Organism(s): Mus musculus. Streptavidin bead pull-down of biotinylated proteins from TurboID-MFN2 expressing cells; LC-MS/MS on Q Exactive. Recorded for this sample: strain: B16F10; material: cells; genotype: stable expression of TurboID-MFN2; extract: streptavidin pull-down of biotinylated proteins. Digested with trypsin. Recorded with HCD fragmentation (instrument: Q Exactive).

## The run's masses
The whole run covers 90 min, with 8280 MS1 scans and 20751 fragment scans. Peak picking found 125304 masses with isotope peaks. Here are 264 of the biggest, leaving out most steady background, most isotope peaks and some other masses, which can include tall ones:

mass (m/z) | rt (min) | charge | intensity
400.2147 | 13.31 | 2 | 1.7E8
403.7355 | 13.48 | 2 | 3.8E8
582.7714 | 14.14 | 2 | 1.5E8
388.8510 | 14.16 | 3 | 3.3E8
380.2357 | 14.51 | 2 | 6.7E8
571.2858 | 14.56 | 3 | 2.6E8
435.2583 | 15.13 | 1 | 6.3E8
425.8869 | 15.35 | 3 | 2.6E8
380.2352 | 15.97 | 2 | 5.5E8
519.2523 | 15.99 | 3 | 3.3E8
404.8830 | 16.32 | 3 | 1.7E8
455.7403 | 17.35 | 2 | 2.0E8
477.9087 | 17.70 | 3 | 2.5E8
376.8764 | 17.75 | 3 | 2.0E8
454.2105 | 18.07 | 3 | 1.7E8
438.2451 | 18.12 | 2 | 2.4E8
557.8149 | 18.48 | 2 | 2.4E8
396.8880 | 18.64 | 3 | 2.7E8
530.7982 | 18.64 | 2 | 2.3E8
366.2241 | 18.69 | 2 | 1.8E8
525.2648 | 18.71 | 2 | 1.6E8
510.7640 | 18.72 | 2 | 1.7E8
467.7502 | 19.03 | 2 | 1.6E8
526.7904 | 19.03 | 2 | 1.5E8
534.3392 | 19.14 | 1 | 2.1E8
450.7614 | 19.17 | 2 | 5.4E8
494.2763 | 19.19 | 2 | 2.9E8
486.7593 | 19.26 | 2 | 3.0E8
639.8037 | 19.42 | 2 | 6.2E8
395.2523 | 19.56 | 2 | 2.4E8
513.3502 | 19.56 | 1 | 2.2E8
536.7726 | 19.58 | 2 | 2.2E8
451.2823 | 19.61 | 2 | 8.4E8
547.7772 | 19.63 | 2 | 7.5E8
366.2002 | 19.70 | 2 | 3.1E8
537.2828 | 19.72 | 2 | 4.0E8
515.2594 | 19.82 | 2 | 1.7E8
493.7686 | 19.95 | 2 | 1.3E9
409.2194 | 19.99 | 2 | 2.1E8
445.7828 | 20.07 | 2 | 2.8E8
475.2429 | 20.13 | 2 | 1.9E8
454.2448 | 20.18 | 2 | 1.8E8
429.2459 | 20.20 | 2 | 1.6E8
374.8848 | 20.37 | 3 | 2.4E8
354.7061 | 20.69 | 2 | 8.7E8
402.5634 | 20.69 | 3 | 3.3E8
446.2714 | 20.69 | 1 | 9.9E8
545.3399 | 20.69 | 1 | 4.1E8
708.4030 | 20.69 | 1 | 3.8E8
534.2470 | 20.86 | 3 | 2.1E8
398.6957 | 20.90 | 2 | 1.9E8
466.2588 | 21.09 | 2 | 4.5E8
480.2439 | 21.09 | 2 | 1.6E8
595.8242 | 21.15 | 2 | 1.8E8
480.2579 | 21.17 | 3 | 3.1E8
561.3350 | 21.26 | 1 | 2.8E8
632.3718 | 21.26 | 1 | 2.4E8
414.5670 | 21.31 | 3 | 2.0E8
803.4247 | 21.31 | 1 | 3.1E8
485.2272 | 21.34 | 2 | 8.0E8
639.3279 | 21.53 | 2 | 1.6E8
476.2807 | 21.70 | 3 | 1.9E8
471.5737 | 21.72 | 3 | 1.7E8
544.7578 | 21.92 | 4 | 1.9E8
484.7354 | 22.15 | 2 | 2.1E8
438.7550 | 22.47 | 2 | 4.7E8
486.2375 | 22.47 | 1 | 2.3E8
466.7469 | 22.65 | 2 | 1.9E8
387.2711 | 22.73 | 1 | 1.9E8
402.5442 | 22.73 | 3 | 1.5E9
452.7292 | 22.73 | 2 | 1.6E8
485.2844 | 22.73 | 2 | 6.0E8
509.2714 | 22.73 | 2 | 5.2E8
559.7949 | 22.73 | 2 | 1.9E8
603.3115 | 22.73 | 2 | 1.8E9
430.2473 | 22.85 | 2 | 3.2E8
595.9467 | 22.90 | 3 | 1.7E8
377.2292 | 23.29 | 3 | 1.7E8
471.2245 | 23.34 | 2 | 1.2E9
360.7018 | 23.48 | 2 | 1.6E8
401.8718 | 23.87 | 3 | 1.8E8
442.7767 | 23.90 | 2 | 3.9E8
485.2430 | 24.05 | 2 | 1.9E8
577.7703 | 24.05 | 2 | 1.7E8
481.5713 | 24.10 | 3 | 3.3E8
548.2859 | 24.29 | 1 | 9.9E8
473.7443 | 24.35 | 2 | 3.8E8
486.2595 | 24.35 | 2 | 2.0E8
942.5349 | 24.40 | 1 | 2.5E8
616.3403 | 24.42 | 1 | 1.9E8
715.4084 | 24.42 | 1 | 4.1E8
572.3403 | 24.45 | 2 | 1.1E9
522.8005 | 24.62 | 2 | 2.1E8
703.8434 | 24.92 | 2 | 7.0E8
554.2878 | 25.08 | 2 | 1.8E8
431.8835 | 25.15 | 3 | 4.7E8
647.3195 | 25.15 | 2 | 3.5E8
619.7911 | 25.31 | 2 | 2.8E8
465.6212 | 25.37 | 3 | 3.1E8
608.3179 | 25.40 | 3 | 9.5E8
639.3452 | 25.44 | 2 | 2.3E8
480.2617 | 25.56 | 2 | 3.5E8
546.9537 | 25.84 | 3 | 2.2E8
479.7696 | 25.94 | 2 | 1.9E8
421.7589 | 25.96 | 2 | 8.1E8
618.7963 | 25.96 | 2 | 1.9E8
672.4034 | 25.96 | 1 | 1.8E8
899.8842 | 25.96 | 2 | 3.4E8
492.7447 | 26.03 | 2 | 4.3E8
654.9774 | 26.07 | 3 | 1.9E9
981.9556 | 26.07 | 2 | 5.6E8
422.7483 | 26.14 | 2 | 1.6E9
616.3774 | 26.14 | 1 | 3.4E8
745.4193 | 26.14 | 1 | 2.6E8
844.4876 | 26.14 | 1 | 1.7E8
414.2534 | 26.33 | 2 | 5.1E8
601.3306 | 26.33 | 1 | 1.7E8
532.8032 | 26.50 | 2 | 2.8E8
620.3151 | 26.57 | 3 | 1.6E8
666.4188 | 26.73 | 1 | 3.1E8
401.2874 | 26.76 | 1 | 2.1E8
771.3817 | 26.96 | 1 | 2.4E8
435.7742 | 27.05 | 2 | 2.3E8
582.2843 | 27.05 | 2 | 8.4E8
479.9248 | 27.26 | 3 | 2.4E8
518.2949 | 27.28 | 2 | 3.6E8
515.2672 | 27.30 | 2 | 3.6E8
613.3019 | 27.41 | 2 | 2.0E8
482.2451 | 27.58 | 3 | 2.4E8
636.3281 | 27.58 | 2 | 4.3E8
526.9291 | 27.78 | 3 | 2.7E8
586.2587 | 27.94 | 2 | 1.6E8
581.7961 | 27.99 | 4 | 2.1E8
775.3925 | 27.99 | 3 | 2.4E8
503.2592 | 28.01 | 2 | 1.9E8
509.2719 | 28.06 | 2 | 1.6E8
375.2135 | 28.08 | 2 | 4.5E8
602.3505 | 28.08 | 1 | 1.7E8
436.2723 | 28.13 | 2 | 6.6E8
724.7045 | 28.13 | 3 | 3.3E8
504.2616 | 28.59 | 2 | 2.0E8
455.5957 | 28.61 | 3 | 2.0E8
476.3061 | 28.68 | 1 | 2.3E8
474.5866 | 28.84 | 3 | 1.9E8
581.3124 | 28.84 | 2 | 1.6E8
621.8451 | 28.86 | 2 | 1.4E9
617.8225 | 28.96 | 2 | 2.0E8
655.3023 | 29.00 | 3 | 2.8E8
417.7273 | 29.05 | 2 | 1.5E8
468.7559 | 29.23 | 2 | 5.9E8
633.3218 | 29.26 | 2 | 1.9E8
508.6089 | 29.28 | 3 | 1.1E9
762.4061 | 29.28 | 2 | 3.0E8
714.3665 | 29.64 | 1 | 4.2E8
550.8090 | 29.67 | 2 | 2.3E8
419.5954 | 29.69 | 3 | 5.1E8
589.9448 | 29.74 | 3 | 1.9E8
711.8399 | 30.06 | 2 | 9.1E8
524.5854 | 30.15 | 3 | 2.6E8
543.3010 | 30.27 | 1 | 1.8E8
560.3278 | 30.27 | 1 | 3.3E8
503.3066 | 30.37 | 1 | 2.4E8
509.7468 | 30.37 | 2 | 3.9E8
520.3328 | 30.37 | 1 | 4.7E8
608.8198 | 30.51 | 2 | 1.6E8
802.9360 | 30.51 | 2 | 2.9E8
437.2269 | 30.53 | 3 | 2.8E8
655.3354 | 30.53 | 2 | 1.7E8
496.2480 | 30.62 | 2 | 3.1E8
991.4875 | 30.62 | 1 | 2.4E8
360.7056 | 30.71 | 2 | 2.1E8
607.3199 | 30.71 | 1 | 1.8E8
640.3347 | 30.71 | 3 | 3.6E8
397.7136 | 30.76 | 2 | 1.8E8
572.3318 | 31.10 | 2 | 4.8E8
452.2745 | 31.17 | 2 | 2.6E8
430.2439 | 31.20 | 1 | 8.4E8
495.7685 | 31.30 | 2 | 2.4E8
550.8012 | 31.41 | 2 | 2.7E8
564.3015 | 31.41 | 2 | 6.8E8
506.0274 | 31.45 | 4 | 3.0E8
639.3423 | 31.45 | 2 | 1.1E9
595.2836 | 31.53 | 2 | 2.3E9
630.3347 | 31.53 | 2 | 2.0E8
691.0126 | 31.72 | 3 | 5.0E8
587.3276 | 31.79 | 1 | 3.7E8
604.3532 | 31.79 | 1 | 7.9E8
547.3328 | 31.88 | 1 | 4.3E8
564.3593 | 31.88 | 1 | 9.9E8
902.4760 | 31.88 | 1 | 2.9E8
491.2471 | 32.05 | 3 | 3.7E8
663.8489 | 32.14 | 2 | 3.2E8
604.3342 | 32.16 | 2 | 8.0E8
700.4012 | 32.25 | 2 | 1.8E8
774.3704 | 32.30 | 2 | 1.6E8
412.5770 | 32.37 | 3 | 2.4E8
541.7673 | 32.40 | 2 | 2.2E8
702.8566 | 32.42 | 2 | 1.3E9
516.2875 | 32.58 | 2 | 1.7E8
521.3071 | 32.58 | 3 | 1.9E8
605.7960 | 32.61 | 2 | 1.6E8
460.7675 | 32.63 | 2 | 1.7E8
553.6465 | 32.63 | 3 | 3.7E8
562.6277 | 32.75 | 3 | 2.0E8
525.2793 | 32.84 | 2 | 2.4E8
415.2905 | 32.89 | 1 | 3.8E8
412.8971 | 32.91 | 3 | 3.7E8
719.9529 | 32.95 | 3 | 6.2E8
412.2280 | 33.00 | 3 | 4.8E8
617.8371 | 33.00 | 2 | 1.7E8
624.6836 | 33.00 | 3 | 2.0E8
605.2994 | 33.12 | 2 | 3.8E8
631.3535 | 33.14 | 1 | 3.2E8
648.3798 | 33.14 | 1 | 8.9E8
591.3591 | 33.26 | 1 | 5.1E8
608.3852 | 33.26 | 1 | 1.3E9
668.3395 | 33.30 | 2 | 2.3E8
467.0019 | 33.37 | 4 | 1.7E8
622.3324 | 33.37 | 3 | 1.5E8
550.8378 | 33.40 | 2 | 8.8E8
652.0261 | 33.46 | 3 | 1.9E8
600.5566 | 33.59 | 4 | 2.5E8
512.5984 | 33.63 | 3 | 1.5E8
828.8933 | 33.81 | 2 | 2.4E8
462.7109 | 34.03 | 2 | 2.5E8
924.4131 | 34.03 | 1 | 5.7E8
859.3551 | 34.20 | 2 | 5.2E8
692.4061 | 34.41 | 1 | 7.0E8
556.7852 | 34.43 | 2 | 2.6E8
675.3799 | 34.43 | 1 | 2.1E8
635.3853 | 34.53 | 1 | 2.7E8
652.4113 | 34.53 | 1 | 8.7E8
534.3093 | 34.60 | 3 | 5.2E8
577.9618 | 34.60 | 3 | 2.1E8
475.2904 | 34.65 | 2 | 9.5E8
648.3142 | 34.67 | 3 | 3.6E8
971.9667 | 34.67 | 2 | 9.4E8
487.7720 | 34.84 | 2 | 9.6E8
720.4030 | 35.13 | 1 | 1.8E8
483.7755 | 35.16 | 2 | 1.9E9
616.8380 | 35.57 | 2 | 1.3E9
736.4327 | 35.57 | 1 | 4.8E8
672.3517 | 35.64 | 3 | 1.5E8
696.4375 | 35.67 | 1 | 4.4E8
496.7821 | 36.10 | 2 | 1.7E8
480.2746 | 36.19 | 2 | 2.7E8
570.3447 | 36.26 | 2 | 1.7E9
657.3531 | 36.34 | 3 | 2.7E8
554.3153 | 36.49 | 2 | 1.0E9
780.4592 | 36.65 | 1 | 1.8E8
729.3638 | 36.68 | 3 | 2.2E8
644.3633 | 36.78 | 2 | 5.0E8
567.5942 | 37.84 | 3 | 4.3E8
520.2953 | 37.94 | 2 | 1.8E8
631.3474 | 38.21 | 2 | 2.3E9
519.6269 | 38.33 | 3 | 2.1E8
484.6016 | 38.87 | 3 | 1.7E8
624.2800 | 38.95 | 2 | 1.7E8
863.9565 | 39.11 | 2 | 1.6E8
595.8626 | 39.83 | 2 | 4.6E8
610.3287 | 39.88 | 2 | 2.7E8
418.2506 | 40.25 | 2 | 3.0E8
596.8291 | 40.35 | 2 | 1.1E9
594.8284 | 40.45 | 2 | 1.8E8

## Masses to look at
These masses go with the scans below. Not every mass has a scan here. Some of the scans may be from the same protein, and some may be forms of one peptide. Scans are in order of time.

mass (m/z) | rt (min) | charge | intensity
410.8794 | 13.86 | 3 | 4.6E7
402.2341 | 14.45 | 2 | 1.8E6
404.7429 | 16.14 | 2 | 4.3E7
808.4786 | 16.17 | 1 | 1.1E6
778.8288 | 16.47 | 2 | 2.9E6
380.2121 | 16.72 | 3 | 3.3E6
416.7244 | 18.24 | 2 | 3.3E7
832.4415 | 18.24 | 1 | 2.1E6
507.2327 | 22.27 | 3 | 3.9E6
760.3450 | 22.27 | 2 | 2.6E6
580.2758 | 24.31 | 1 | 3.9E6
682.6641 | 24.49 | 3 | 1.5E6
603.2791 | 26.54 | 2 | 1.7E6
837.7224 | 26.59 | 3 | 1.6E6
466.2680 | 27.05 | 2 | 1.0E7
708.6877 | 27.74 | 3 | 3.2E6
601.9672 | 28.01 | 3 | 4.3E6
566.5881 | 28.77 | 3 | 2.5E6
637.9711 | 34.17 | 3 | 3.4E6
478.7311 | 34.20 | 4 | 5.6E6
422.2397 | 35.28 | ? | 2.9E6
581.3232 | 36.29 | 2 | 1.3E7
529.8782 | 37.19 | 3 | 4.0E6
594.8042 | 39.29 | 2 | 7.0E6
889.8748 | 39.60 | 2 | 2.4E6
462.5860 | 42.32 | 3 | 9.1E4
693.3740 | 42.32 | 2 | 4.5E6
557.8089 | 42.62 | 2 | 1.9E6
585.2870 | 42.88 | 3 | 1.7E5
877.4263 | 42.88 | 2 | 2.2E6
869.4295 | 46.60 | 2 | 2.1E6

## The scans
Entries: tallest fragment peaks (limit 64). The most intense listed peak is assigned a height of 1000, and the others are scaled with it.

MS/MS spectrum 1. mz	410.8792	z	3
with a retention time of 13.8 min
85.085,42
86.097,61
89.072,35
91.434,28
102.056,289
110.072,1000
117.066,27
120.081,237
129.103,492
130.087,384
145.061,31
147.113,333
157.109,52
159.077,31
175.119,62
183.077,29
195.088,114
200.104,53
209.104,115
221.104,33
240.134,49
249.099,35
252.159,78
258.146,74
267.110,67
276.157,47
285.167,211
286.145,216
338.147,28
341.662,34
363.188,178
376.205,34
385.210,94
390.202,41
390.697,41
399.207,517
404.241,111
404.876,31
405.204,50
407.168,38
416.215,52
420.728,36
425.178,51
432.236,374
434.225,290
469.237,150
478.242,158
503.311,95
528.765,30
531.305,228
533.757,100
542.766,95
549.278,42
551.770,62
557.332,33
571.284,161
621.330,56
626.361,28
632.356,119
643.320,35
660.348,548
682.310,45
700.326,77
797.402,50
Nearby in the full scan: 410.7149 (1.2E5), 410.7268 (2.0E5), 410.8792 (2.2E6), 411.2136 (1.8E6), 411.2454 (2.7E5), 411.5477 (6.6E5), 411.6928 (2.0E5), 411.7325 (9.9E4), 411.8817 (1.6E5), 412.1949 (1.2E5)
Fragment matches: -
Possible peptides: no peptide assigned

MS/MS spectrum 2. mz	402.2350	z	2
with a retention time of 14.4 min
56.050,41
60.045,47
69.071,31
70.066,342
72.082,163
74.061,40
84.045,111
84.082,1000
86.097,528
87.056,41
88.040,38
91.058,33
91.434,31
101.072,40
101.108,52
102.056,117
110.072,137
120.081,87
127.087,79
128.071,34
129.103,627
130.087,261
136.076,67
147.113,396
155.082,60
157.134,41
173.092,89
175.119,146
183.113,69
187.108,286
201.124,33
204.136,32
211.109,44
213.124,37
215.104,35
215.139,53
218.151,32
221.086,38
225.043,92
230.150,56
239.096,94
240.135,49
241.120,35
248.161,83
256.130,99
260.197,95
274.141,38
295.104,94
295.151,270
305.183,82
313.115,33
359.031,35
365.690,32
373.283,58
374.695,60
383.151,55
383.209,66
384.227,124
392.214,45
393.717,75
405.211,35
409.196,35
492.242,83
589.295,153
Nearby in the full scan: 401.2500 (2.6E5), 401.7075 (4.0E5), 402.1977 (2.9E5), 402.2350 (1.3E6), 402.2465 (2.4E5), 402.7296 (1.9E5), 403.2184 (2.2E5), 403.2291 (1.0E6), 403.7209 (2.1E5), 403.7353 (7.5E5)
Fragment matches: -
Possible peptides: none found

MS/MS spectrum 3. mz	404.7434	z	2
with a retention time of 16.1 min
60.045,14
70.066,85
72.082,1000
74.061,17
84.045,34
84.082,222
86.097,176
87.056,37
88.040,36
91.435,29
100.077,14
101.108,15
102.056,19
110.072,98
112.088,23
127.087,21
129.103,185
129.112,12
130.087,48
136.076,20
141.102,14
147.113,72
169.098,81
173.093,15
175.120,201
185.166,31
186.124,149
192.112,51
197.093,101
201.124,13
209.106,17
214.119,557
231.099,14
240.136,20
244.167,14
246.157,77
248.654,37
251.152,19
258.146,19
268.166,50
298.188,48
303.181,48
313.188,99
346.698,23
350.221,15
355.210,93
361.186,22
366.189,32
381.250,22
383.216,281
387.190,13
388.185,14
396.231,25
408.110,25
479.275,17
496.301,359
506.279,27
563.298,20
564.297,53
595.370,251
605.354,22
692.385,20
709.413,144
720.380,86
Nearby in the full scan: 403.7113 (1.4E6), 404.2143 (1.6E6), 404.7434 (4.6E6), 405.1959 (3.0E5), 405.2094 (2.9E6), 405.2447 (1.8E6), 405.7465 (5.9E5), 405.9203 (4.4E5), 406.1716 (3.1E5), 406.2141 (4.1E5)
Fragment matches: 175.120 -> y1 +R, 246.157 -> y2 +A, 383.216 -> y3 +H, 496.301 -> y4 +I, 248.654 -> y4++, 595.370 -> y5 +V, 298.188 -> y5++, 709.413 -> y6 +N, 355.210 -> y6++, 214.119 -> b2 +VN, 313.188 -> b3 +V, 366.189 -> y3-NH3, 479.275 -> y4-NH3, 692.385 -> y6-NH3, 346.698 -> y6-NH3++, 197.093 -> b2-NH3, 186.124 -> a2, 396.231 -> precursor-NH3++, 209.106 -> int(HA), 251.152 -> int(IH), 350.221 -> int(VIH), 72.082 -> imm V, 86.097 -> imm L/I, 87.056 -> imm N, 110.072 -> imm H, 112.088 -> imm R-NH3, 129.112 -> imm R
Possible peptides:
1. VNVIHAR (0.99)

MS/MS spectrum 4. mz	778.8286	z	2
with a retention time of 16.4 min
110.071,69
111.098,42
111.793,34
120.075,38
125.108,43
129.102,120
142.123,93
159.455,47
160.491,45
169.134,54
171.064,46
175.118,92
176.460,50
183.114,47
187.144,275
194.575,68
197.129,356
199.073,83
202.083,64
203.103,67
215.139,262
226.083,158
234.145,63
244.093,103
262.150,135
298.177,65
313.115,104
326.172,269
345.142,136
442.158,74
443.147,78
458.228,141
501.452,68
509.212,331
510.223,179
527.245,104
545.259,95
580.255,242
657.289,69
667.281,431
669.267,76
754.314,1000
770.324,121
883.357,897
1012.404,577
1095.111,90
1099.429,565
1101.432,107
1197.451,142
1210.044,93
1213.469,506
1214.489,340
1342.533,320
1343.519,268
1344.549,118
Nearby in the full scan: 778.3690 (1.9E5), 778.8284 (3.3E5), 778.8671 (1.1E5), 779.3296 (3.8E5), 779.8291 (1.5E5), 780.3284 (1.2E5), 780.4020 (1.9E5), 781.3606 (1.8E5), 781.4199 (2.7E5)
Fragment matches: 175.118 -> y1 +R, 262.150 -> y2 +S, 509.212 -> y4 +SC[+57.0215], 580.255 -> y5 +A, 667.281 -> y6 +S, 754.314 -> y7 +S, 883.357 -> y8 +E, 1012.404 -> y9 +E, 1099.429 -> y10 +S, 1213.469 -> y11 +N, 1342.533 -> y12 +E, 215.139 -> b2 +LT, 458.228 -> b4 +EN, 545.259 -> b5 +S, 197.129 -> b2-H2O, 326.172 -> b3-H2O, 527.245 -> b5-H2O, 187.144 -> a2, 770.324 -> precursor-NH3++, 202.083 -> int(NS), 226.083 -> int(EN-H2O), 244.093 -> int(EN), 345.142 -> int(TEN)
Possible peptides:
1. LTENSEESSASC[+57.0215]SR (0.99)

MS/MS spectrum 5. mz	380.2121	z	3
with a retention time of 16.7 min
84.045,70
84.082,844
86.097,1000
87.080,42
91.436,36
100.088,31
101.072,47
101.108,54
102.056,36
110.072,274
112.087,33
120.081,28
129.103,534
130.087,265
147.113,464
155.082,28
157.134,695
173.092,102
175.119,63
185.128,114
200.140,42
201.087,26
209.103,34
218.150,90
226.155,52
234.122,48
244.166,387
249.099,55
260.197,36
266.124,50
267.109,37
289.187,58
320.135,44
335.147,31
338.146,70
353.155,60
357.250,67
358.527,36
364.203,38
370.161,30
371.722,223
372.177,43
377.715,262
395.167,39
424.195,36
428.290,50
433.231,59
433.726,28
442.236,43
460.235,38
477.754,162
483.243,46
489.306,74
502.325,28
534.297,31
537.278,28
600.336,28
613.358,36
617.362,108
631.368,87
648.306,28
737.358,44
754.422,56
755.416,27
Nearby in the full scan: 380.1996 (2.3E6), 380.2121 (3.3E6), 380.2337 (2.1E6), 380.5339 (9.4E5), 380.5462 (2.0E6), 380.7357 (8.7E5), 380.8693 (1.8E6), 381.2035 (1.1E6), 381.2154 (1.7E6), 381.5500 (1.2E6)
Fragment matches: 147.113 -> y1 +K, 218.150 -> y2 +A, 289.187 -> y3 +A, 489.306 -> y5 +SL, 617.362 -> y6 +Q, 754.422 -> y7 +H, 377.715 -> y7++, 442.236 -> y8++ +E, 477.754 -> y9++ +A, 534.297 -> y10++ +I, 185.128 -> b2 +AI, 737.358 -> b7, 129.103 -> y1-H2O, 130.087 -> y1-NH3, 200.140 -> y2-H2O, 600.336 -> y6-NH3, 433.231 -> y8-H2O++, 433.726 -> y8-NH3++, 157.134 -> a2, 173.092 -> int(AE-CO), 201.087 -> int(AE), 249.099 -> int(EH-H2O), 266.124 -> int(HQ), 267.109 -> int(EH), 320.135 -> int(AEH-H2O), 338.146 -> int(AEH), 395.167 -> int(EHQ), 84.045 -> imm E-H2O, 84.082 -> imm K-NH3, 86.097 -> imm L/I, 101.072 -> imm Q, 101.108 -> imm K, 102.056 -> imm E, 110.072 -> imm H
Possible peptides:
1. AIAEHQSLAAK (0.99)
Probable co-eluting peptide: SQHAADTALPK [z=3] - 244.166 -> y2, 353.155 -> b3, 357.250 -> y3, 424.195 -> b4, 428.290 -> y4

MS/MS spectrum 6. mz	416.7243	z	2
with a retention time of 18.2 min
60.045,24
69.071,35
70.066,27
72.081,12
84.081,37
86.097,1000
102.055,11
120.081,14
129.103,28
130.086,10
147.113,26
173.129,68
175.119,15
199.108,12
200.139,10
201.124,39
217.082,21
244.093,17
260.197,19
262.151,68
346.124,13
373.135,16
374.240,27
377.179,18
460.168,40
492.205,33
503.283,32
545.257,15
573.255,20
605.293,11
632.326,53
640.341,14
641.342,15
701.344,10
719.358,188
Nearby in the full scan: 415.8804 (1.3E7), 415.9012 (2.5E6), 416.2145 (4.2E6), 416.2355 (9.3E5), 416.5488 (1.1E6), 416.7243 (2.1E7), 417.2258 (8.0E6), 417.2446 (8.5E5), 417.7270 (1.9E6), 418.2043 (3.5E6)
Fragment matches: 147.113 -> y1 +K, 260.197 -> y2 +I, 374.240 -> y3 +N, 503.283 -> y4 +E, 632.326 -> y5 +E, 719.358 -> y6 +S, 201.124 -> b2 +IS, 573.255 -> b5 +EEN, 129.103 -> y1-H2O, 130.086 -> y1-NH3, 701.344 -> y6-H2O, 173.129 -> a2, 545.257 -> a5, 217.082 -> int(SE), 244.093 -> int(EN), 346.124 -> int(SEE), 373.135 -> int(EEN), 460.168 -> int(SEEN), 60.045 -> imm S, 84.081 -> imm K-NH3, 86.097 -> imm L/I, 102.055 -> imm E
Possible peptides:
1. ISEENIK (0.95)

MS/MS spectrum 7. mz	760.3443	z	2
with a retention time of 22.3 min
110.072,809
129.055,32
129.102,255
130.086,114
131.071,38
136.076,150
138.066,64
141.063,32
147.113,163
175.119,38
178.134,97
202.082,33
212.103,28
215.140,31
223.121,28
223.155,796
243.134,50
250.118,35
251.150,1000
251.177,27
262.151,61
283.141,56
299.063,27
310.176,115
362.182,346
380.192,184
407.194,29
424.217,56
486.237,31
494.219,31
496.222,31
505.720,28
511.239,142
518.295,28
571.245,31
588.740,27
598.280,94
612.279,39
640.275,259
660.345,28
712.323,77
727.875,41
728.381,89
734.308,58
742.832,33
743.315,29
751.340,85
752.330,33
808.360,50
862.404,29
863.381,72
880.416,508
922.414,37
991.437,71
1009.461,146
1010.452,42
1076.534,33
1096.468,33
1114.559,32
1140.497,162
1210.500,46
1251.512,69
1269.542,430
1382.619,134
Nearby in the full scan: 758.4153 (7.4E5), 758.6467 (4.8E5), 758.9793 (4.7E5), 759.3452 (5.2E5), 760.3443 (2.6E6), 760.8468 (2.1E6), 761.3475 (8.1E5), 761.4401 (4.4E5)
Fragment matches: 147.113 -> y1 +K, 310.176 -> y2 +Y, 424.217 -> y3 +N, 598.280 -> y5 +SS, 712.323 -> y6 +N, 880.416 -> y8 +PA, 1009.461 -> y9 +E, 1140.497 -> y10 +M, 1269.542 -> y11 +E, 1382.619 -> y12 +L, 251.150 -> b2 +HL, 380.192 -> b3 +E, 511.239 -> b4 +M, 640.275 -> b5 +E, 808.360 -> b7 +PA, 922.414 -> b8 +N, 1096.468 -> b10 +SS, 1210.500 -> b11 +N, 129.102 -> y1-H2O, 130.086 -> y1-NH3, 407.194 -> y3-NH3, 494.219 -> y4-NH3, 862.404 -> y8-H2O, 863.381 -> y8-NH3, 1251.512 -> y11-H2O, 362.182 -> b3-H2O, 991.437 -> b9-H2O, 496.222 -> b9-H2O++, 223.155 -> a2, 612.279 -> a5, 751.340 -> precursor-H2O++, 202.082 -> int(NS), 215.140 -> int(LE-CO), 243.134 -> int(LE), 283.141 -> int(PAN), 571.245 -> int(PANSSN), 110.072 -> imm H, 136.076 -> imm Y
Possible peptides:
1. HLEMEPANSSNYK (0.99)

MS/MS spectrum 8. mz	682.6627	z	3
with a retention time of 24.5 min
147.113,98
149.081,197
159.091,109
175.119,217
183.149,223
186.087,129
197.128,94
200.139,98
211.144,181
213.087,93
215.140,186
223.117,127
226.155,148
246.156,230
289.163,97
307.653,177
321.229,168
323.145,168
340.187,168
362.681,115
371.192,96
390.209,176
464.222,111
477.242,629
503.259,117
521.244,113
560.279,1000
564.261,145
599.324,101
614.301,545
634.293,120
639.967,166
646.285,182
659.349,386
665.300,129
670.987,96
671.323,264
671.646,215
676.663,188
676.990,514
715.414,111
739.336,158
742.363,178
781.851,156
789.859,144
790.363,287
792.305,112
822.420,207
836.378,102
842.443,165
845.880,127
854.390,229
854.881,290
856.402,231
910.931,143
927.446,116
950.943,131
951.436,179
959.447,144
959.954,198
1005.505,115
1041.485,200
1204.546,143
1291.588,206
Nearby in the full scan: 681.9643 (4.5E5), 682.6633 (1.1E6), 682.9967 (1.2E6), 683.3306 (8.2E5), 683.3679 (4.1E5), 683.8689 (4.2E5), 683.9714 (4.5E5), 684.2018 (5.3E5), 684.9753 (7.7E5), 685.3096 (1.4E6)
Fragment matches: 175.119 -> y1 +R, 289.163 -> y3 +GG, 390.209 -> y4 +T, 477.242 -> y5 +S, 614.301 -> y6 +H, 307.653 -> y6++, 742.363 -> y7 +Q, 856.402 -> y8 +N, 927.446 -> y9 +A, 464.222 -> y9++, 1041.485 -> y10 +N, 521.244 -> y10++, 1204.546 -> y11 +Y, 1291.588 -> y12 +S, 646.285 -> y12++, 739.336 -> y13++ +W, 789.859 -> y14++ +T, 854.390 -> y15++ +E, 910.931 -> y16++ +L, 959.447 -> y17++ +P, 639.967 -> y17+++, 226.155 -> b2 +KP, 842.443 -> b7, 1005.505 -> b8 +Y, 503.259 -> b8++, 560.279 -> b9++ +N, 362.681 -> y7-H2O++, 950.943 -> y17-NH3++, 321.229 -> b3-H2O, 676.663 -> precursor-H2O+++, 676.990 -> precursor-NH3+++, 183.149 -> int(PL-CO), 186.087 -> int(NA), 211.144 -> int(PL), 340.187 -> int(PLE), 159.091 -> imm W, 959.954 -> y17++ M+1
Possible peptides:
1. KPLETWSYNANQHSTGGR (0.99)

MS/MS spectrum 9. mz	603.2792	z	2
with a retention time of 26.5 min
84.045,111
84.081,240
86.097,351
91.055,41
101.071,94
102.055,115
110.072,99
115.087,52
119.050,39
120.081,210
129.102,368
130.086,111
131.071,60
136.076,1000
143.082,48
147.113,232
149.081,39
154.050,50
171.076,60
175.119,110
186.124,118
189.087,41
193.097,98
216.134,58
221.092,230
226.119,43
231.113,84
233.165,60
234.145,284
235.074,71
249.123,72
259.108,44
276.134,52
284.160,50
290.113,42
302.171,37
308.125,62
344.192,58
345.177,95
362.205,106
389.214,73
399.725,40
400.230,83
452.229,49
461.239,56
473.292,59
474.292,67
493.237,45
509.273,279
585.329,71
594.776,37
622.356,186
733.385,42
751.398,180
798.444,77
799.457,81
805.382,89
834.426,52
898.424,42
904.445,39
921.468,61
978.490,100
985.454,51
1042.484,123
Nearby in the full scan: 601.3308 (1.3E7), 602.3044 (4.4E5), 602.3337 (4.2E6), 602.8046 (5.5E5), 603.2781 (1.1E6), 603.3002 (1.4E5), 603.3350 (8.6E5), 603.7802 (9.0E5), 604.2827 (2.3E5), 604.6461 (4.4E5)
Fragment matches: 147.113 -> y1 +K, 234.145 -> y2 +S, 362.205 -> y3 +Q, 509.273 -> y4 +F, 622.356 -> y5 +I, 751.398 -> y6 +E, 493.237 -> y8++ +SM[+15.9949], 1042.484 -> y9 +G, 221.092 -> b2 +YG, 308.125 -> b3 +S, 129.102 -> y1-H2O, 130.086 -> y1-NH3, 216.134 -> y2-H2O, 344.192 -> y3-H2O, 345.177 -> y3-NH3, 733.385 -> y6-H2O, 921.468 -> y8-CH4SO, 461.239 -> y8-CH4SO++, 978.490 -> y9-CH4SO, 290.113 -> b3-H2O, 193.097 -> a2, 235.074 -> int(SM[+15.9949]), 276.134 -> int(FQ), 84.045 -> imm E-H2O, 84.081 -> imm K-NH3, 86.097 -> imm L/I, 101.071 -> imm Q, 102.055 -> imm E, 120.081 -> imm F, 136.076 -> imm Y
Possible peptides:
1. YGSM[+15.9949]EIFQSK (0.99)

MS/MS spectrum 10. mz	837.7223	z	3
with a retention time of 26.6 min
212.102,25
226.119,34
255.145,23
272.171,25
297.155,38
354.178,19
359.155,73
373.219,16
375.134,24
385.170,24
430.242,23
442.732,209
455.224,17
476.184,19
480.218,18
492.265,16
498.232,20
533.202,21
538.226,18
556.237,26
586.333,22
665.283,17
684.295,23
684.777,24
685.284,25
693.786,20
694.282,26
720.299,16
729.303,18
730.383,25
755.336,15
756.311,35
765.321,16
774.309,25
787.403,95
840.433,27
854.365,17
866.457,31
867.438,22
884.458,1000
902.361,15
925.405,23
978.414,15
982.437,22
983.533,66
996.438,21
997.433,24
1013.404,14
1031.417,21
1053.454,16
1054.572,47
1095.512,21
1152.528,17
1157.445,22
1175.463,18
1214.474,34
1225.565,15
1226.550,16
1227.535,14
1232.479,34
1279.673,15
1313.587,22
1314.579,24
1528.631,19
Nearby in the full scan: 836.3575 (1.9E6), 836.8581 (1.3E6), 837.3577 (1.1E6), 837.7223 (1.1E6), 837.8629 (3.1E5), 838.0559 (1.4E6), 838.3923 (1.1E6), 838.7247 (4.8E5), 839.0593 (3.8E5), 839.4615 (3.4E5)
Fragment matches: 272.171 -> y2 +PR, 373.219 -> y3 +T, 430.242 -> y4 +G, 586.333 -> y6 +GV, 730.383 -> y8 +GS, 787.403 -> y9 +G, 884.458 -> y10 +P, 442.732 -> y10++, 983.533 -> y11 +V, 492.265 -> y11++, 1054.572 -> y12 +A, 1279.673 -> y15 +PGA, 375.134 -> b3 +VDC[+57.0215], 476.184 -> b4 +T, 533.202 -> b5 +G, 774.309 -> b8 +PGS, 902.361 -> b10 +GA, 1031.417 -> b11 +E, 1175.463 -> b13 +GS, 1232.479 -> b14 +G, 1528.631 -> b18, 255.145 -> y2-NH3, 866.457 -> y10-H2O, 867.438 -> y10-NH3, 756.311 -> b8-H2O, 1013.404 -> b11-H2O, 1157.445 -> b13-H2O, 1214.474 -> b14-H2O, 212.102 -> int(GPG), 226.119 -> int(PGA), 297.155 -> int(PGAA), 455.224 -> int(PGGSGV)
Possible peptides:
1. VDC[+57.0215]TGPGSGAEGSGPGAAVPGGSGVGTPR (0.99)

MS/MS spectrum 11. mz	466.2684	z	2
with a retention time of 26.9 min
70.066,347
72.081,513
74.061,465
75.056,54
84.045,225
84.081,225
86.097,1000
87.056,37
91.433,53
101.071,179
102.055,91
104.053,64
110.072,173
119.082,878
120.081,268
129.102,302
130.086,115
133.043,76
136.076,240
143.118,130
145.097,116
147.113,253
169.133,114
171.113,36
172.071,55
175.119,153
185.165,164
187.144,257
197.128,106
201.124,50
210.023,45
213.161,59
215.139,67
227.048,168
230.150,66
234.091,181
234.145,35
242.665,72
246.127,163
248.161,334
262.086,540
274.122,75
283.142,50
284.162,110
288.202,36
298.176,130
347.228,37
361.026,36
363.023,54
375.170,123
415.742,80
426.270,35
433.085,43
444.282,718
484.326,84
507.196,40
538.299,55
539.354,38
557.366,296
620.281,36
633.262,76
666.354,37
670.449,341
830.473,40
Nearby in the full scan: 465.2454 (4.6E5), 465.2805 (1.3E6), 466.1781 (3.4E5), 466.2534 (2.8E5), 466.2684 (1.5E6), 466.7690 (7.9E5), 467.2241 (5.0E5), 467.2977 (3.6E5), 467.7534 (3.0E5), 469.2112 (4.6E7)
Fragment matches: 147.113 -> y1 +K, 248.161 -> y2 +T, 347.228 -> y3 +V, 444.282 -> y4 +P, 557.366 -> y5 +L, 670.449 -> y6 +I, 830.473 -> y7 +C[+57.0215], 415.742 -> y7++, 262.086 -> b2 +TC[+57.0215], 375.170 -> b3 +I, 129.102 -> y1-H2O, 130.086 -> y1-NH3, 230.150 -> y2-H2O, 426.270 -> y4-H2O, 539.354 -> y5-H2O, 74.061 -> a1, 234.091 -> a2, 169.133 -> int(PV-CO), 197.128 -> int(PV), 201.124 -> int(VT), 246.127 -> int(C[+57.0215]I-CO), 274.122 -> int(C[+57.0215]I), 298.176 -> int(PVT), 70.066 -> imm P, 72.081 -> imm V, 84.081 -> imm K-NH3, 86.097 -> imm L/I, 133.043 -> imm C(cam)
Possible peptides:
1. TC[+57.0215]ILPVTK (0.99)

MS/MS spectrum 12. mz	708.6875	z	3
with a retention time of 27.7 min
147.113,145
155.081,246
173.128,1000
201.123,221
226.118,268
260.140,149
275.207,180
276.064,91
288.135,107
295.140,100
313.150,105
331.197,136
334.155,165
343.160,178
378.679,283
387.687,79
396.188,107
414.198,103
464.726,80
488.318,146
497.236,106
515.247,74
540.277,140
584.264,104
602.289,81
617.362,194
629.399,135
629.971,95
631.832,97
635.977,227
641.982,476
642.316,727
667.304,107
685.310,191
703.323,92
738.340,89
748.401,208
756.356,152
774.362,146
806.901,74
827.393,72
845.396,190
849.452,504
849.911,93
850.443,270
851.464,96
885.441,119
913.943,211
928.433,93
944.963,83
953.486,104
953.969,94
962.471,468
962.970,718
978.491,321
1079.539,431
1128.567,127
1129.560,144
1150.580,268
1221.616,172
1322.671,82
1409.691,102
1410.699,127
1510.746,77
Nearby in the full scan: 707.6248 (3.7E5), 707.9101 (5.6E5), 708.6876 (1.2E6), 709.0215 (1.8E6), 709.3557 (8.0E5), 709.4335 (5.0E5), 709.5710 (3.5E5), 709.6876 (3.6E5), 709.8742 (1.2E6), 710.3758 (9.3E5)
Fragment matches: 147.113 -> y1 +K, 275.207 -> y2 +K, 488.318 -> y4 +NV, 617.362 -> y5 +E, 748.401 -> y6 +M, 849.452 -> y7 +T, 978.491 -> y8 +E, 1079.539 -> y9 +T, 540.277 -> y9++, 1150.580 -> y10 +A, 1221.616 -> y11 +A, 1322.671 -> y12 +T, 1409.691 -> y13 +S, 1510.746 -> y14 +T, 849.911 -> y16++ +ST, 885.441 -> y17++ +A, 913.943 -> y18++ +G, 962.471 -> y19++ +P, 641.982 -> y19+++, 201.123 -> b2 +TV, 173.128 -> a2, 155.081 -> int(PG), 226.118 -> int(PGA), 313.150 -> int(PGAS), 343.160 -> int(ENV), 414.198 -> int(PGAST), 515.247 -> int(PGASTT), 642.316 -> y19+++ M+1, 962.970 -> y19++ M+1, 1410.699 -> y13 M+1
Possible peptides:
1. TVPGASTTSTAATETMENVKK (0.99)

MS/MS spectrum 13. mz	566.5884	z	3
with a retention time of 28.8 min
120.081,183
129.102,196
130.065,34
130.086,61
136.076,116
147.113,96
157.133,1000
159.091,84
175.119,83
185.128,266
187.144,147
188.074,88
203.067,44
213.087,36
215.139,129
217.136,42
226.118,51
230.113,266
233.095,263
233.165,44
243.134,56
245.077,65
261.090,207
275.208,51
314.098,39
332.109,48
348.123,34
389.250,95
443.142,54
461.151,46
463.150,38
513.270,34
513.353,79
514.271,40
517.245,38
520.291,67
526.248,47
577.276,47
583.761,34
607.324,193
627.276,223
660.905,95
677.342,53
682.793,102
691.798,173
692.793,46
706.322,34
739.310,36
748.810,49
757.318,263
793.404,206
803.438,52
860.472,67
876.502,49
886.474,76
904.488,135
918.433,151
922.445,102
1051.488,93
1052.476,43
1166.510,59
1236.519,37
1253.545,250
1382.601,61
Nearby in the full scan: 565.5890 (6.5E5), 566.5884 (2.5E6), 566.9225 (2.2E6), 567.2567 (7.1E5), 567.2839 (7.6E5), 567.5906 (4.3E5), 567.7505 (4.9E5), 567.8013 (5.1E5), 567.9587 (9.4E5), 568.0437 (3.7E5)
Fragment matches: 147.113 -> y1 +K, 275.208 -> y2 +K, 389.250 -> y3 +N, 520.291 -> y4 +M, 607.324 -> y5 +S, 793.404 -> y6 +W, 922.445 -> y7 +E, 1051.488 -> y8 +E, 526.248 -> y8++, 1166.510 -> y9 +D, 583.761 -> y9++, 1253.545 -> y10 +S, 627.276 -> y10++, 1382.601 -> y11 +E, 691.798 -> y11++, 757.318 -> y12++ +M, 185.128 -> b2 +AI, 129.102 -> y1-H2O, 130.086 -> y1-NH3, 517.245 -> y8-H2O++, 1236.519 -> y10-NH3, 682.793 -> y11-H2O++, 748.810 -> y12-NH3++, 157.133 -> a2, 203.067 -> int(SD), 233.095 -> int(ME-CO), 245.077 -> int(DE), 261.090 -> int(ME), 314.098 -> int(ESD-H2O), 332.109 -> int(ESD), 348.123 -> int(MES), 461.151 -> int(ESDE), 463.150 -> int(MESD), 159.091 -> imm W
Possible peptides:
1. AIMESDEEWSMNKK (0.99)

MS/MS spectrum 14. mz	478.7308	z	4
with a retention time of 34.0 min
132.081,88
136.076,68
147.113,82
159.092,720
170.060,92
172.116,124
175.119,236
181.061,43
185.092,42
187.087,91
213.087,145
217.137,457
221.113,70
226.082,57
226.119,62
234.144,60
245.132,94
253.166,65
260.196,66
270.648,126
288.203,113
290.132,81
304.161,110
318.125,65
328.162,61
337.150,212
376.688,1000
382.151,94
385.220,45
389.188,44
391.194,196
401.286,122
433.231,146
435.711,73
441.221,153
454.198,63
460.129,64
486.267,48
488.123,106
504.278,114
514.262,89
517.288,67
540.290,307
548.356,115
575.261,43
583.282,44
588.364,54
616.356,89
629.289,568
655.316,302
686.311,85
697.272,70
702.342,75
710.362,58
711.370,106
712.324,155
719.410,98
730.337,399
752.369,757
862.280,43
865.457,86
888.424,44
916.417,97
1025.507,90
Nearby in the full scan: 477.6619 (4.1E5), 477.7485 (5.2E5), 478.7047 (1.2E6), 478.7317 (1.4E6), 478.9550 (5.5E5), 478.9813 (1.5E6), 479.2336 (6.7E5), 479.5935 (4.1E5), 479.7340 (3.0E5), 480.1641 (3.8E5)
Fragment matches: 175.119 -> y1 +R, 304.161 -> y2 +E, 441.221 -> y3 +H, 221.113 -> y3++, 540.290 -> y4 +V, 270.648 -> y4++, 655.316 -> y5 +D, 328.162 -> y5++, 752.369 -> y6 +P, 376.688 -> y6++, 865.457 -> y7 +L, 433.231 -> y7++, 385.220 -> b3 +LRD, 514.262 -> b4 +E, 629.289 -> b5 +D, 730.337 -> b6 +T, 916.417 -> b7 +W, 583.282 -> y9-NH3++, 253.166 -> b2-NH3, 712.324 -> b6-H2O, 486.267 -> a4, 702.342 -> a6, 888.424 -> a7, 185.092 -> int(PD-CO), 213.087 -> int(PD), 217.137 -> int(ML-CO), 245.132 -> int(ML), 290.132 -> int(WM-CO), 318.125 -> int(WM), 159.092 -> imm W
Possible peptides:
1. LRDEDTWMLPDVHER (0.99)

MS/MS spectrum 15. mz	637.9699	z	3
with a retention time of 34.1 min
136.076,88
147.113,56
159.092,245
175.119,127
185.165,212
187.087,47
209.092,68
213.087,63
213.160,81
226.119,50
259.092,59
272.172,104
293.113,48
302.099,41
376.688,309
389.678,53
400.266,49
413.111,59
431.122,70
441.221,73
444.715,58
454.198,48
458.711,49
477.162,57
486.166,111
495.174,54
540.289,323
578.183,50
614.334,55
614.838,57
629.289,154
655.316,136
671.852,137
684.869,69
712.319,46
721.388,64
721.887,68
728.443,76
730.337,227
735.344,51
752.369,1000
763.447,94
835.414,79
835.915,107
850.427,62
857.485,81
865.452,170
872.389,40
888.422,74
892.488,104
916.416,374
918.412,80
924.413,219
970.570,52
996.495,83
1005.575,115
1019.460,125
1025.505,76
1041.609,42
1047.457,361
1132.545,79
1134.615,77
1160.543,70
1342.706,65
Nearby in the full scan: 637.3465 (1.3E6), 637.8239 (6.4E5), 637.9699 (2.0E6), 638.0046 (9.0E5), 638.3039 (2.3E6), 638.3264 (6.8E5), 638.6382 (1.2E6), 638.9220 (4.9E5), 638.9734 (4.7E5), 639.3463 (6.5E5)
Same neutral mass as scan 14, at another charge and at about the same time. Shared peaks include scan 14's b7, y1, y3, y4, y5, y6, y6++ and y7.
Fragment matches: 175.119 -> y1 +R, 441.221 -> y3 +HE, 540.289 -> y4 +V, 655.316 -> y5 +D, 752.369 -> y6 +P, 376.688 -> y6++, 865.452 -> y7 +L, 996.495 -> y8 +M, 629.289 -> b5, 730.337 -> b6 +T, 916.416 -> b7 +W, 458.711 -> b7++, 1047.457 -> b8 +M, 1160.543 -> b9 +L, 735.344 -> y6-NH3, 712.319 -> b6-H2O, 888.422 -> a7, 1019.460 -> a8, 1132.545 -> a9, 213.087 -> int(PD), 159.092 -> imm W
Possible peptides:
1. LRDEDTWMLPDVHER (0.99)

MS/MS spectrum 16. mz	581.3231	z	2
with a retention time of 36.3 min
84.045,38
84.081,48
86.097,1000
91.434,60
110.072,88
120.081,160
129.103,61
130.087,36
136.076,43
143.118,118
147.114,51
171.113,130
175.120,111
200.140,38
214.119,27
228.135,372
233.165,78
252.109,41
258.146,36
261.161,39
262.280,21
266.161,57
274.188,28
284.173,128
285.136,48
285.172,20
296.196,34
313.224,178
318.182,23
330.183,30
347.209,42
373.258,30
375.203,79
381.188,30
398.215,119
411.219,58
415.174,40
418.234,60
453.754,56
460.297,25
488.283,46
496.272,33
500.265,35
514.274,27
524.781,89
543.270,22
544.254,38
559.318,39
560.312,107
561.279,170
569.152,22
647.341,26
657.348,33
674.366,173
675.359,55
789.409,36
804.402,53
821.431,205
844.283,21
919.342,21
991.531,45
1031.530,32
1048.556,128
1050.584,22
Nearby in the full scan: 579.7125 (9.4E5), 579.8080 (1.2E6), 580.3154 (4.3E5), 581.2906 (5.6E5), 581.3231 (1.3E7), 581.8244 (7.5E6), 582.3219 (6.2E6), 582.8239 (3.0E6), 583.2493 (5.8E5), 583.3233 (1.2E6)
Fragment matches: 147.114 -> y1 +K, 284.173 -> y2 +H, 398.215 -> y3 +N, 561.279 -> y4 +Y, 674.366 -> y5 +I, 821.431 -> y6 +F, 411.219 -> y6++, 991.531 -> y8 +GL, 496.272 -> y8++, 1048.556 -> y9 +G, 524.781 -> y9++, 171.113 -> b2 +IG, 228.135 -> b3 +G, 488.283 -> b5 +LF, 129.103 -> y1-H2O, 130.087 -> y1-NH3, 266.161 -> y2-H2O, 381.188 -> y3-NH3, 543.270 -> y4-H2O, 544.254 -> y4-NH3, 804.402 -> y6-NH3, 1031.530 -> y9-NH3, 143.118 -> a2, 200.140 -> a3, 233.165 -> int(LF-CO), 252.109 -> int(NH), 261.161 -> int(LF), 318.182 -> int(GLF), 375.203 -> int(GGLF), 415.174 -> int(YNH), 84.081 -> imm K-NH3, 86.097 -> imm L/I, 110.072 -> imm H, 120.081 -> imm F, 136.076 -> imm Y
Possible peptides:
1. IGGLFIYNHK (0.99)

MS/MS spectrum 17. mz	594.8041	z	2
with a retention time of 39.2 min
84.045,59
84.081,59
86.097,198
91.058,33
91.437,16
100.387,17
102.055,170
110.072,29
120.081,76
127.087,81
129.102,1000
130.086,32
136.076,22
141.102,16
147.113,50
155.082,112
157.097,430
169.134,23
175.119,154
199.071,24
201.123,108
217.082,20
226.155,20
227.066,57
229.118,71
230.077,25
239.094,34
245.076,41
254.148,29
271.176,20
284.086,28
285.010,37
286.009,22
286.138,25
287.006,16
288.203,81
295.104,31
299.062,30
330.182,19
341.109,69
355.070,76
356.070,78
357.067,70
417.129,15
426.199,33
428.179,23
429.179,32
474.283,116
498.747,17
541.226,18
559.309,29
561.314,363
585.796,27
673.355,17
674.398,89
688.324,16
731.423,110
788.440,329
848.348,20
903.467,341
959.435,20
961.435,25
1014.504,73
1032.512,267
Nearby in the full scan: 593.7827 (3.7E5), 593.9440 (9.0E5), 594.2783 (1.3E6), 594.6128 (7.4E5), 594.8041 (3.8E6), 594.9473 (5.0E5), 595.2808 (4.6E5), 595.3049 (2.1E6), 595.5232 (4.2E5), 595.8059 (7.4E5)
Fragment matches: 175.119 -> y1 +R, 288.203 -> y2 +L, 474.283 -> y3 +W, 561.314 -> y4 +S, 674.398 -> y5 +L, 731.423 -> y6 +G, 788.440 -> y7 +G, 903.467 -> y8 +D, 1032.512 -> y9 +E, 157.097 -> b2 +GV, 286.138 -> b3 +E, 271.176 -> y2-NH3, 129.102 -> a2, 585.796 -> precursor-H2O++, 201.123 -> int(LS), 217.082 -> int(ED-CO), 227.066 -> int(ED-H2O), 229.118 -> int(VE), 230.077 -> int(DGG), 245.076 -> int(ED), 84.045 -> imm E-H2O, 86.097 -> imm L/I, 102.055 -> imm E
Possible peptides:
1. GVEDGGLSWLR (0.99)

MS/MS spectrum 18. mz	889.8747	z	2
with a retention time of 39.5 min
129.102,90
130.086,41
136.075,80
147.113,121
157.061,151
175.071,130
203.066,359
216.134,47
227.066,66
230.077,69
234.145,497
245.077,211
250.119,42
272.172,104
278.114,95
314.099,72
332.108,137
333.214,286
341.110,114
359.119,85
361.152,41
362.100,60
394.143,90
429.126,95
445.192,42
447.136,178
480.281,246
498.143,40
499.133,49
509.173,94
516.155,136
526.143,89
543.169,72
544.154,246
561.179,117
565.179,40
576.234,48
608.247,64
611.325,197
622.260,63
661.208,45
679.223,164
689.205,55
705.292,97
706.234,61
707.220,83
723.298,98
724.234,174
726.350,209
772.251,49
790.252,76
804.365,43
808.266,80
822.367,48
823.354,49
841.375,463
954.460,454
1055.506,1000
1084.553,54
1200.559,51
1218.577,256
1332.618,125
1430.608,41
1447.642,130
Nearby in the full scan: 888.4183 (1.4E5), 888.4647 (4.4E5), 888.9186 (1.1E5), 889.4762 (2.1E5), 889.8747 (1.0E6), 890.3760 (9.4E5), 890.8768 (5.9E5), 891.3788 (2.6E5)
Fragment matches: 147.113 -> y1 +K, 234.145 -> y2 +S, 333.214 -> y3 +V, 480.281 -> y4 +F, 611.325 -> y5 +M, 726.350 -> y6 +D, 841.375 -> y7 +D, 954.460 -> y8 +L, 1055.506 -> y9 +T, 1218.577 -> y10 +Y, 1332.618 -> y11 +N, 1447.642 -> y12 +D, 203.066 -> b2 +SD, 332.108 -> b3 +E, 447.136 -> b4 +D, 561.179 -> b5 +N, 129.102 -> y1-H2O, 130.086 -> y1-NH3, 216.134 -> y2-H2O, 1200.559 -> y10-H2O, 1430.608 -> y12-NH3, 314.099 -> b3-H2O, 429.126 -> b4-H2O, 543.169 -> b5-H2O, 544.154 -> b5-NH3, 706.234 -> b6-H2O, 707.220 -> b6-NH3, 808.266 -> b7-NH3, 175.071 -> a2, 227.066 -> int(DE-H2O), 230.077 -> int(DN), 245.077 -> int(DE), 250.119 -> int(NY-CO), 278.114 -> int(NY), 341.110 -> int(EDN-H2O), 359.119 -> int(EDN), 362.100 -> int(DDM), 394.143 -> int(DMF), 445.192 -> int(TLDD), 509.173 -> int(DDMF), 136.075 -> imm Y
Possible peptides:
1. SDEDNYTLDDMFVSK (0.99)

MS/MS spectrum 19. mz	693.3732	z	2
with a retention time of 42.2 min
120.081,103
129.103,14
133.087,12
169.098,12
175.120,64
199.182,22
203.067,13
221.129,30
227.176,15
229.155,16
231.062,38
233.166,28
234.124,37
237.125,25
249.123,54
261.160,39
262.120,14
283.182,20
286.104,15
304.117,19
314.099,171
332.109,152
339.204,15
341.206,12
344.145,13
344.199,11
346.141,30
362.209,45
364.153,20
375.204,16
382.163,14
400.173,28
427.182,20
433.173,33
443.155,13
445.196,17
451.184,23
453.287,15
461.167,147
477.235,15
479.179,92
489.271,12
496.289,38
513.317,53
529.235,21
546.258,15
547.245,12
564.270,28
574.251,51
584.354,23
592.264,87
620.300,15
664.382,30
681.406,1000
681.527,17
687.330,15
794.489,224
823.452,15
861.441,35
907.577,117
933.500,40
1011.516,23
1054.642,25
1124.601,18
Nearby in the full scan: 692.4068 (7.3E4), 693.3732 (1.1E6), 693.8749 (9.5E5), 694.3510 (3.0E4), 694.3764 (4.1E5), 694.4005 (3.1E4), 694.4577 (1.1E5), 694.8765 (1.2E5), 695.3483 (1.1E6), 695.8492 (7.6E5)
Fragment matches: 175.120 -> y1 +R, 513.317 -> y4 +PLQ, 584.354 -> y5 +A, 681.406 -> y6 +P, 341.206 -> y6++, 794.489 -> y7 +L, 907.577 -> y8 +L, 1054.642 -> y9 +F, 231.062 -> b2 +DD, 332.109 -> b3 +T, 479.179 -> b4 +F, 592.264 -> b5 +L, 496.289 -> y4-NH3, 664.382 -> y6-NH3, 314.099 -> b3-H2O, 461.167 -> b4-H2O, 574.251 -> b5-H2O, 687.330 -> b6-H2O, 203.067 -> a2, 304.117 -> a3, 451.184 -> a4, 564.270 -> a5, 169.098 -> int(PA), 199.182 -> int(LL-CO), 221.129 -> int(TF-CO), 227.176 -> int(LL), 233.166 -> int(FL-CO), 249.123 -> int(TF), 261.160 -> int(FL), 339.204 -> int(PLQ), 344.199 -> int(TFL-H2O), 346.141 -> int(DTF-H2O), 362.209 -> int(TFL), 364.153 -> int(DTF), 477.235 -> int(DTFL), 120.081 -> imm F
Possible peptides:
1. DDTFLLPAPLQR (0.99)

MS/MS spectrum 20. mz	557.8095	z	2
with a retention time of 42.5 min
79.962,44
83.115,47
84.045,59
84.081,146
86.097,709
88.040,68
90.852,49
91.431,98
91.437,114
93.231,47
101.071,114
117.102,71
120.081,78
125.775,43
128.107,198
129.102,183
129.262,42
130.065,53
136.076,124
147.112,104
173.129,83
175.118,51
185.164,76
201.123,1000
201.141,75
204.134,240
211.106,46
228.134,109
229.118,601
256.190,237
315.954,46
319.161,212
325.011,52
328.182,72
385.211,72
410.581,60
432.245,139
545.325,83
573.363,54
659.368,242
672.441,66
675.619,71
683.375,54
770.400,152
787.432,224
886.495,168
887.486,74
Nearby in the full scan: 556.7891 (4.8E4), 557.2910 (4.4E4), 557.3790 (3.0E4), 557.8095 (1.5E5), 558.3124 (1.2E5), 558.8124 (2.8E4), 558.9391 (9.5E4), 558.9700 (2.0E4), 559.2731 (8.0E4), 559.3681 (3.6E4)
Fragment matches: 147.112 -> y1 +K, 204.134 -> y2 +G, 319.161 -> y3 +D, 432.245 -> y4 +L, 545.325 -> y5 +L, 659.368 -> y6 +N, 787.432 -> y7 +Q, 886.495 -> y8 +V, 229.118 -> b2 +DL, 328.182 -> b3 +V, 683.375 -> b6 +QNL, 129.102 -> y1-H2O, 770.400 -> y7-NH3, 385.211 -> y7-H2O++, 211.106 -> b2-H2O, 88.040 -> a1, 201.123 -> a2, 228.134 -> int(VQ), 84.045 -> imm Q-NH3, 84.081 -> imm K-NH3, 86.097 -> imm L/I, 101.071 -> imm Q
Possible peptides:
1. DLVQNLLDGK (0.99)

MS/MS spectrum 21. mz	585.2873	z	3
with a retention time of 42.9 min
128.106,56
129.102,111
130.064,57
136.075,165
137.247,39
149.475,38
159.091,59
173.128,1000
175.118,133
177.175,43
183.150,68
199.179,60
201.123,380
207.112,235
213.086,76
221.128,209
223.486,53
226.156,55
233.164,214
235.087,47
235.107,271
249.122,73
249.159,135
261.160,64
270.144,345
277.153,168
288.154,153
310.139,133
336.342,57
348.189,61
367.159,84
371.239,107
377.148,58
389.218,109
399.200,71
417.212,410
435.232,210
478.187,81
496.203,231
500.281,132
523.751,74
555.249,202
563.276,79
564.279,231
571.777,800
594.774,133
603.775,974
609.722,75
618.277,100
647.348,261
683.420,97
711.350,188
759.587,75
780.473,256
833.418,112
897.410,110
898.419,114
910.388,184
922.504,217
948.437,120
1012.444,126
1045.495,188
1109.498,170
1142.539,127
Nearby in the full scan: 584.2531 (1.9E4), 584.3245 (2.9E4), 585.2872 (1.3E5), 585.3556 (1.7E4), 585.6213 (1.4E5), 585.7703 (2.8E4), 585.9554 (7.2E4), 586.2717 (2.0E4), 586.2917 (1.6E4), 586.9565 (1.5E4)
Fragment matches: 175.118 -> y1 +R, 564.279 -> y4 +ELM[+15.9949], 711.350 -> y5 +F, 897.410 -> y7 +GE, 1012.444 -> y8 +D, 1109.498 -> y9 +P, 555.249 -> y9++, 603.775 -> y10++ +P, 201.123 -> b2 +SI, 288.154 -> b3 +S, 371.239 -> y3-CH4SO, 500.281 -> y4-CH4SO, 647.348 -> y5-CH4SO, 833.418 -> y7-CH4SO, 948.437 -> y8-CH4SO, 1045.495 -> y9-CH4SO, 1142.539 -> y10-CH4SO, 571.777 -> y10-CH4SO++, 594.774 -> y10-H2O++, 270.144 -> b3-H2O, 417.212 -> b4-H2O, 173.128 -> a2, 207.112 -> int(SF-CO), 213.086 -> int(PD), 233.164 -> int(FI-CO), 235.107 -> int(SF), 261.160 -> int(FI), 310.139 -> int(PPD), 348.189 -> int(ISF), 367.159 -> int(PPDG), 496.203 -> int(PPDGE), 898.419 -> y7 M+1
Possible peptides:
1. SISFIPPDGEFELM[+15.9949]R (0.99)

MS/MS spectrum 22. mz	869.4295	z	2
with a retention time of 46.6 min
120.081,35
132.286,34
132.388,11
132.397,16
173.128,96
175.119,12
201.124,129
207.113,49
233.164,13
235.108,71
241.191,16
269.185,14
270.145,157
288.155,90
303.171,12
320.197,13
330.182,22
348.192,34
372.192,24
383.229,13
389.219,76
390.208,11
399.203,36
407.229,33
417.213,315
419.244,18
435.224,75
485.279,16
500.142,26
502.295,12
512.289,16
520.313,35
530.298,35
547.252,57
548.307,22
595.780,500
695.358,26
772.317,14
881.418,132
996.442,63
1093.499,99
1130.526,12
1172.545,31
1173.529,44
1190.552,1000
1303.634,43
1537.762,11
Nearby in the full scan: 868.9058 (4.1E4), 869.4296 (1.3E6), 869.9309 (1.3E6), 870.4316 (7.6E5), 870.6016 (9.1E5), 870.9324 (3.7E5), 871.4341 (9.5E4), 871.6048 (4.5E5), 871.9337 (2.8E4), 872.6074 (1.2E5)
Relative to scan 21, the neutral mass is about 16.00 Da lighter. The peaks in common include scan 21's b2, b3 and y1. Shifted by that mass, divided by the ion's charge: that scan's y5 to 695.358, y7 to 881.418, y8 to 996.442, y9 to 1093.499, y9++ to 547.252.
Fragment matches: 175.119 -> y1 +R, 419.244 -> y3 +LM, 695.358 -> y5 +FE, 881.418 -> y7 +GE, 996.442 -> y8 +D, 1093.499 -> y9 +P, 547.252 -> y9++, 595.780 -> y10++ +P, 1303.634 -> y11 +I, 201.124 -> b2 +SI, 288.155 -> b3 +S, 435.224 -> b4 +F, 548.307 -> b5 +I, 1173.529 -> y10-NH3, 270.145 -> b3-H2O, 417.213 -> b4-H2O, 530.298 -> b5-H2O, 173.128 -> a2, 407.229 -> a4, 520.313 -> a5, 207.113 -> int(SF-CO), 235.108 -> int(SF), 330.182 -> int(ISF-H2O), 348.192 -> int(ISF), 120.081 -> imm F
Possible peptides:
1. SISFIPPDGEFELMR (0.99)

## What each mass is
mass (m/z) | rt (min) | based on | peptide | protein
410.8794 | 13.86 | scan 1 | unknown | -
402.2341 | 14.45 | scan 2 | unknown | -
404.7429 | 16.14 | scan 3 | VNVIHAR | Ap2m1
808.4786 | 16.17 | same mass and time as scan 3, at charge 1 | VNVIHAR | Ap2m1
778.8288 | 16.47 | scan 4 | LTENSEESSASC[+57.0215]SR | Cwf19l2
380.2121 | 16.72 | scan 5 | AIAEHQSLAAK | Cwf19l2
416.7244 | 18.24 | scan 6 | ISEENIK | Ap2m1
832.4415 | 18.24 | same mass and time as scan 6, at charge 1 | ISEENIK | Ap2m1
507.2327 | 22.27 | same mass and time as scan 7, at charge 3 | HLEMEPANSSNYK | Cwf19l2
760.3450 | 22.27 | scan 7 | HLEMEPANSSNYK | Cwf19l2
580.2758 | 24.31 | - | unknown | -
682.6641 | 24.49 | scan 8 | KPLETWSYNANQHSTGGR | Cwf19l2
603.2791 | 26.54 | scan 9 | YGSM[+15.9949]EIFQSK | Cwf19l2
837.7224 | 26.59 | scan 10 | VDC[+57.0215]TGPGSGAEGSGPGAAVPGGSGVGTPR | Taf4
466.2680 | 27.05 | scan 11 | TC[+57.0215]ILPVTK | Cwf19l2
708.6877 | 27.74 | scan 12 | TVPGASTTSTAATETMENVKK | Taf4
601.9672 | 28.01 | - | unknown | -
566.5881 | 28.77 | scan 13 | AIMESDEEWSMNKK | Cwf19l2
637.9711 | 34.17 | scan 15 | LRDEDTWMLPDVHER | Cwf19l2
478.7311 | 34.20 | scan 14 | LRDEDTWMLPDVHER | Cwf19l2
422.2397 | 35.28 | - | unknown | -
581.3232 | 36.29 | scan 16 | IGGLFIYNHK | Ap2m1
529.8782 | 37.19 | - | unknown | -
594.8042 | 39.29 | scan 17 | GVEDGGLSWLR | Cwf19l2
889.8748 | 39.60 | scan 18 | SDEDNYTLDDMFVSK | Cwf19l2
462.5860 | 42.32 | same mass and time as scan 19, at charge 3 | DDTFLLPAPLQR | Taf4
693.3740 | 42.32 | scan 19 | DDTFLLPAPLQR | Taf4
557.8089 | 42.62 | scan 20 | DLVQNLLDGK | Taf4
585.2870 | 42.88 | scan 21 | SISFIPPDGEFELM[+15.9949]R | Ap2m1
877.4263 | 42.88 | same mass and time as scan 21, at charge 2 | SISFIPPDGEFELM[+15.9949]R | Ap2m1
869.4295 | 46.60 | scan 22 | SISFIPPDGEFELMR | Ap2m1

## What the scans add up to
- Scans 3, 6, 16, 21 and 22: 4 peptides of AP-2 complex subunit mu (Ap2m1, P84091). These scans cover residues 2-11, 34-40, 96-102 and 262-276 of its 435 residues.
- Scans 4, 5, 7, 8, 9, 11, 13, 14, 15, 17 and 18: 10 peptides of CWF19-like protein 2 (Cwf19l2, Q8BG79). These scans cover residues 48-62, 210-217, 220-230, 255-264, 314-326, 401-414, 428-445, 622-636, 654-664 and 781-794 of its 887 residues.
- Scans 10, 12, 19 and 20: 4 peptides of TATA-box binding protein associated factor 4 (Taf4, E9QAP7). These scans cover residues 533-553, 580-589, 826-837 and 977-1005 of its 1042 residues.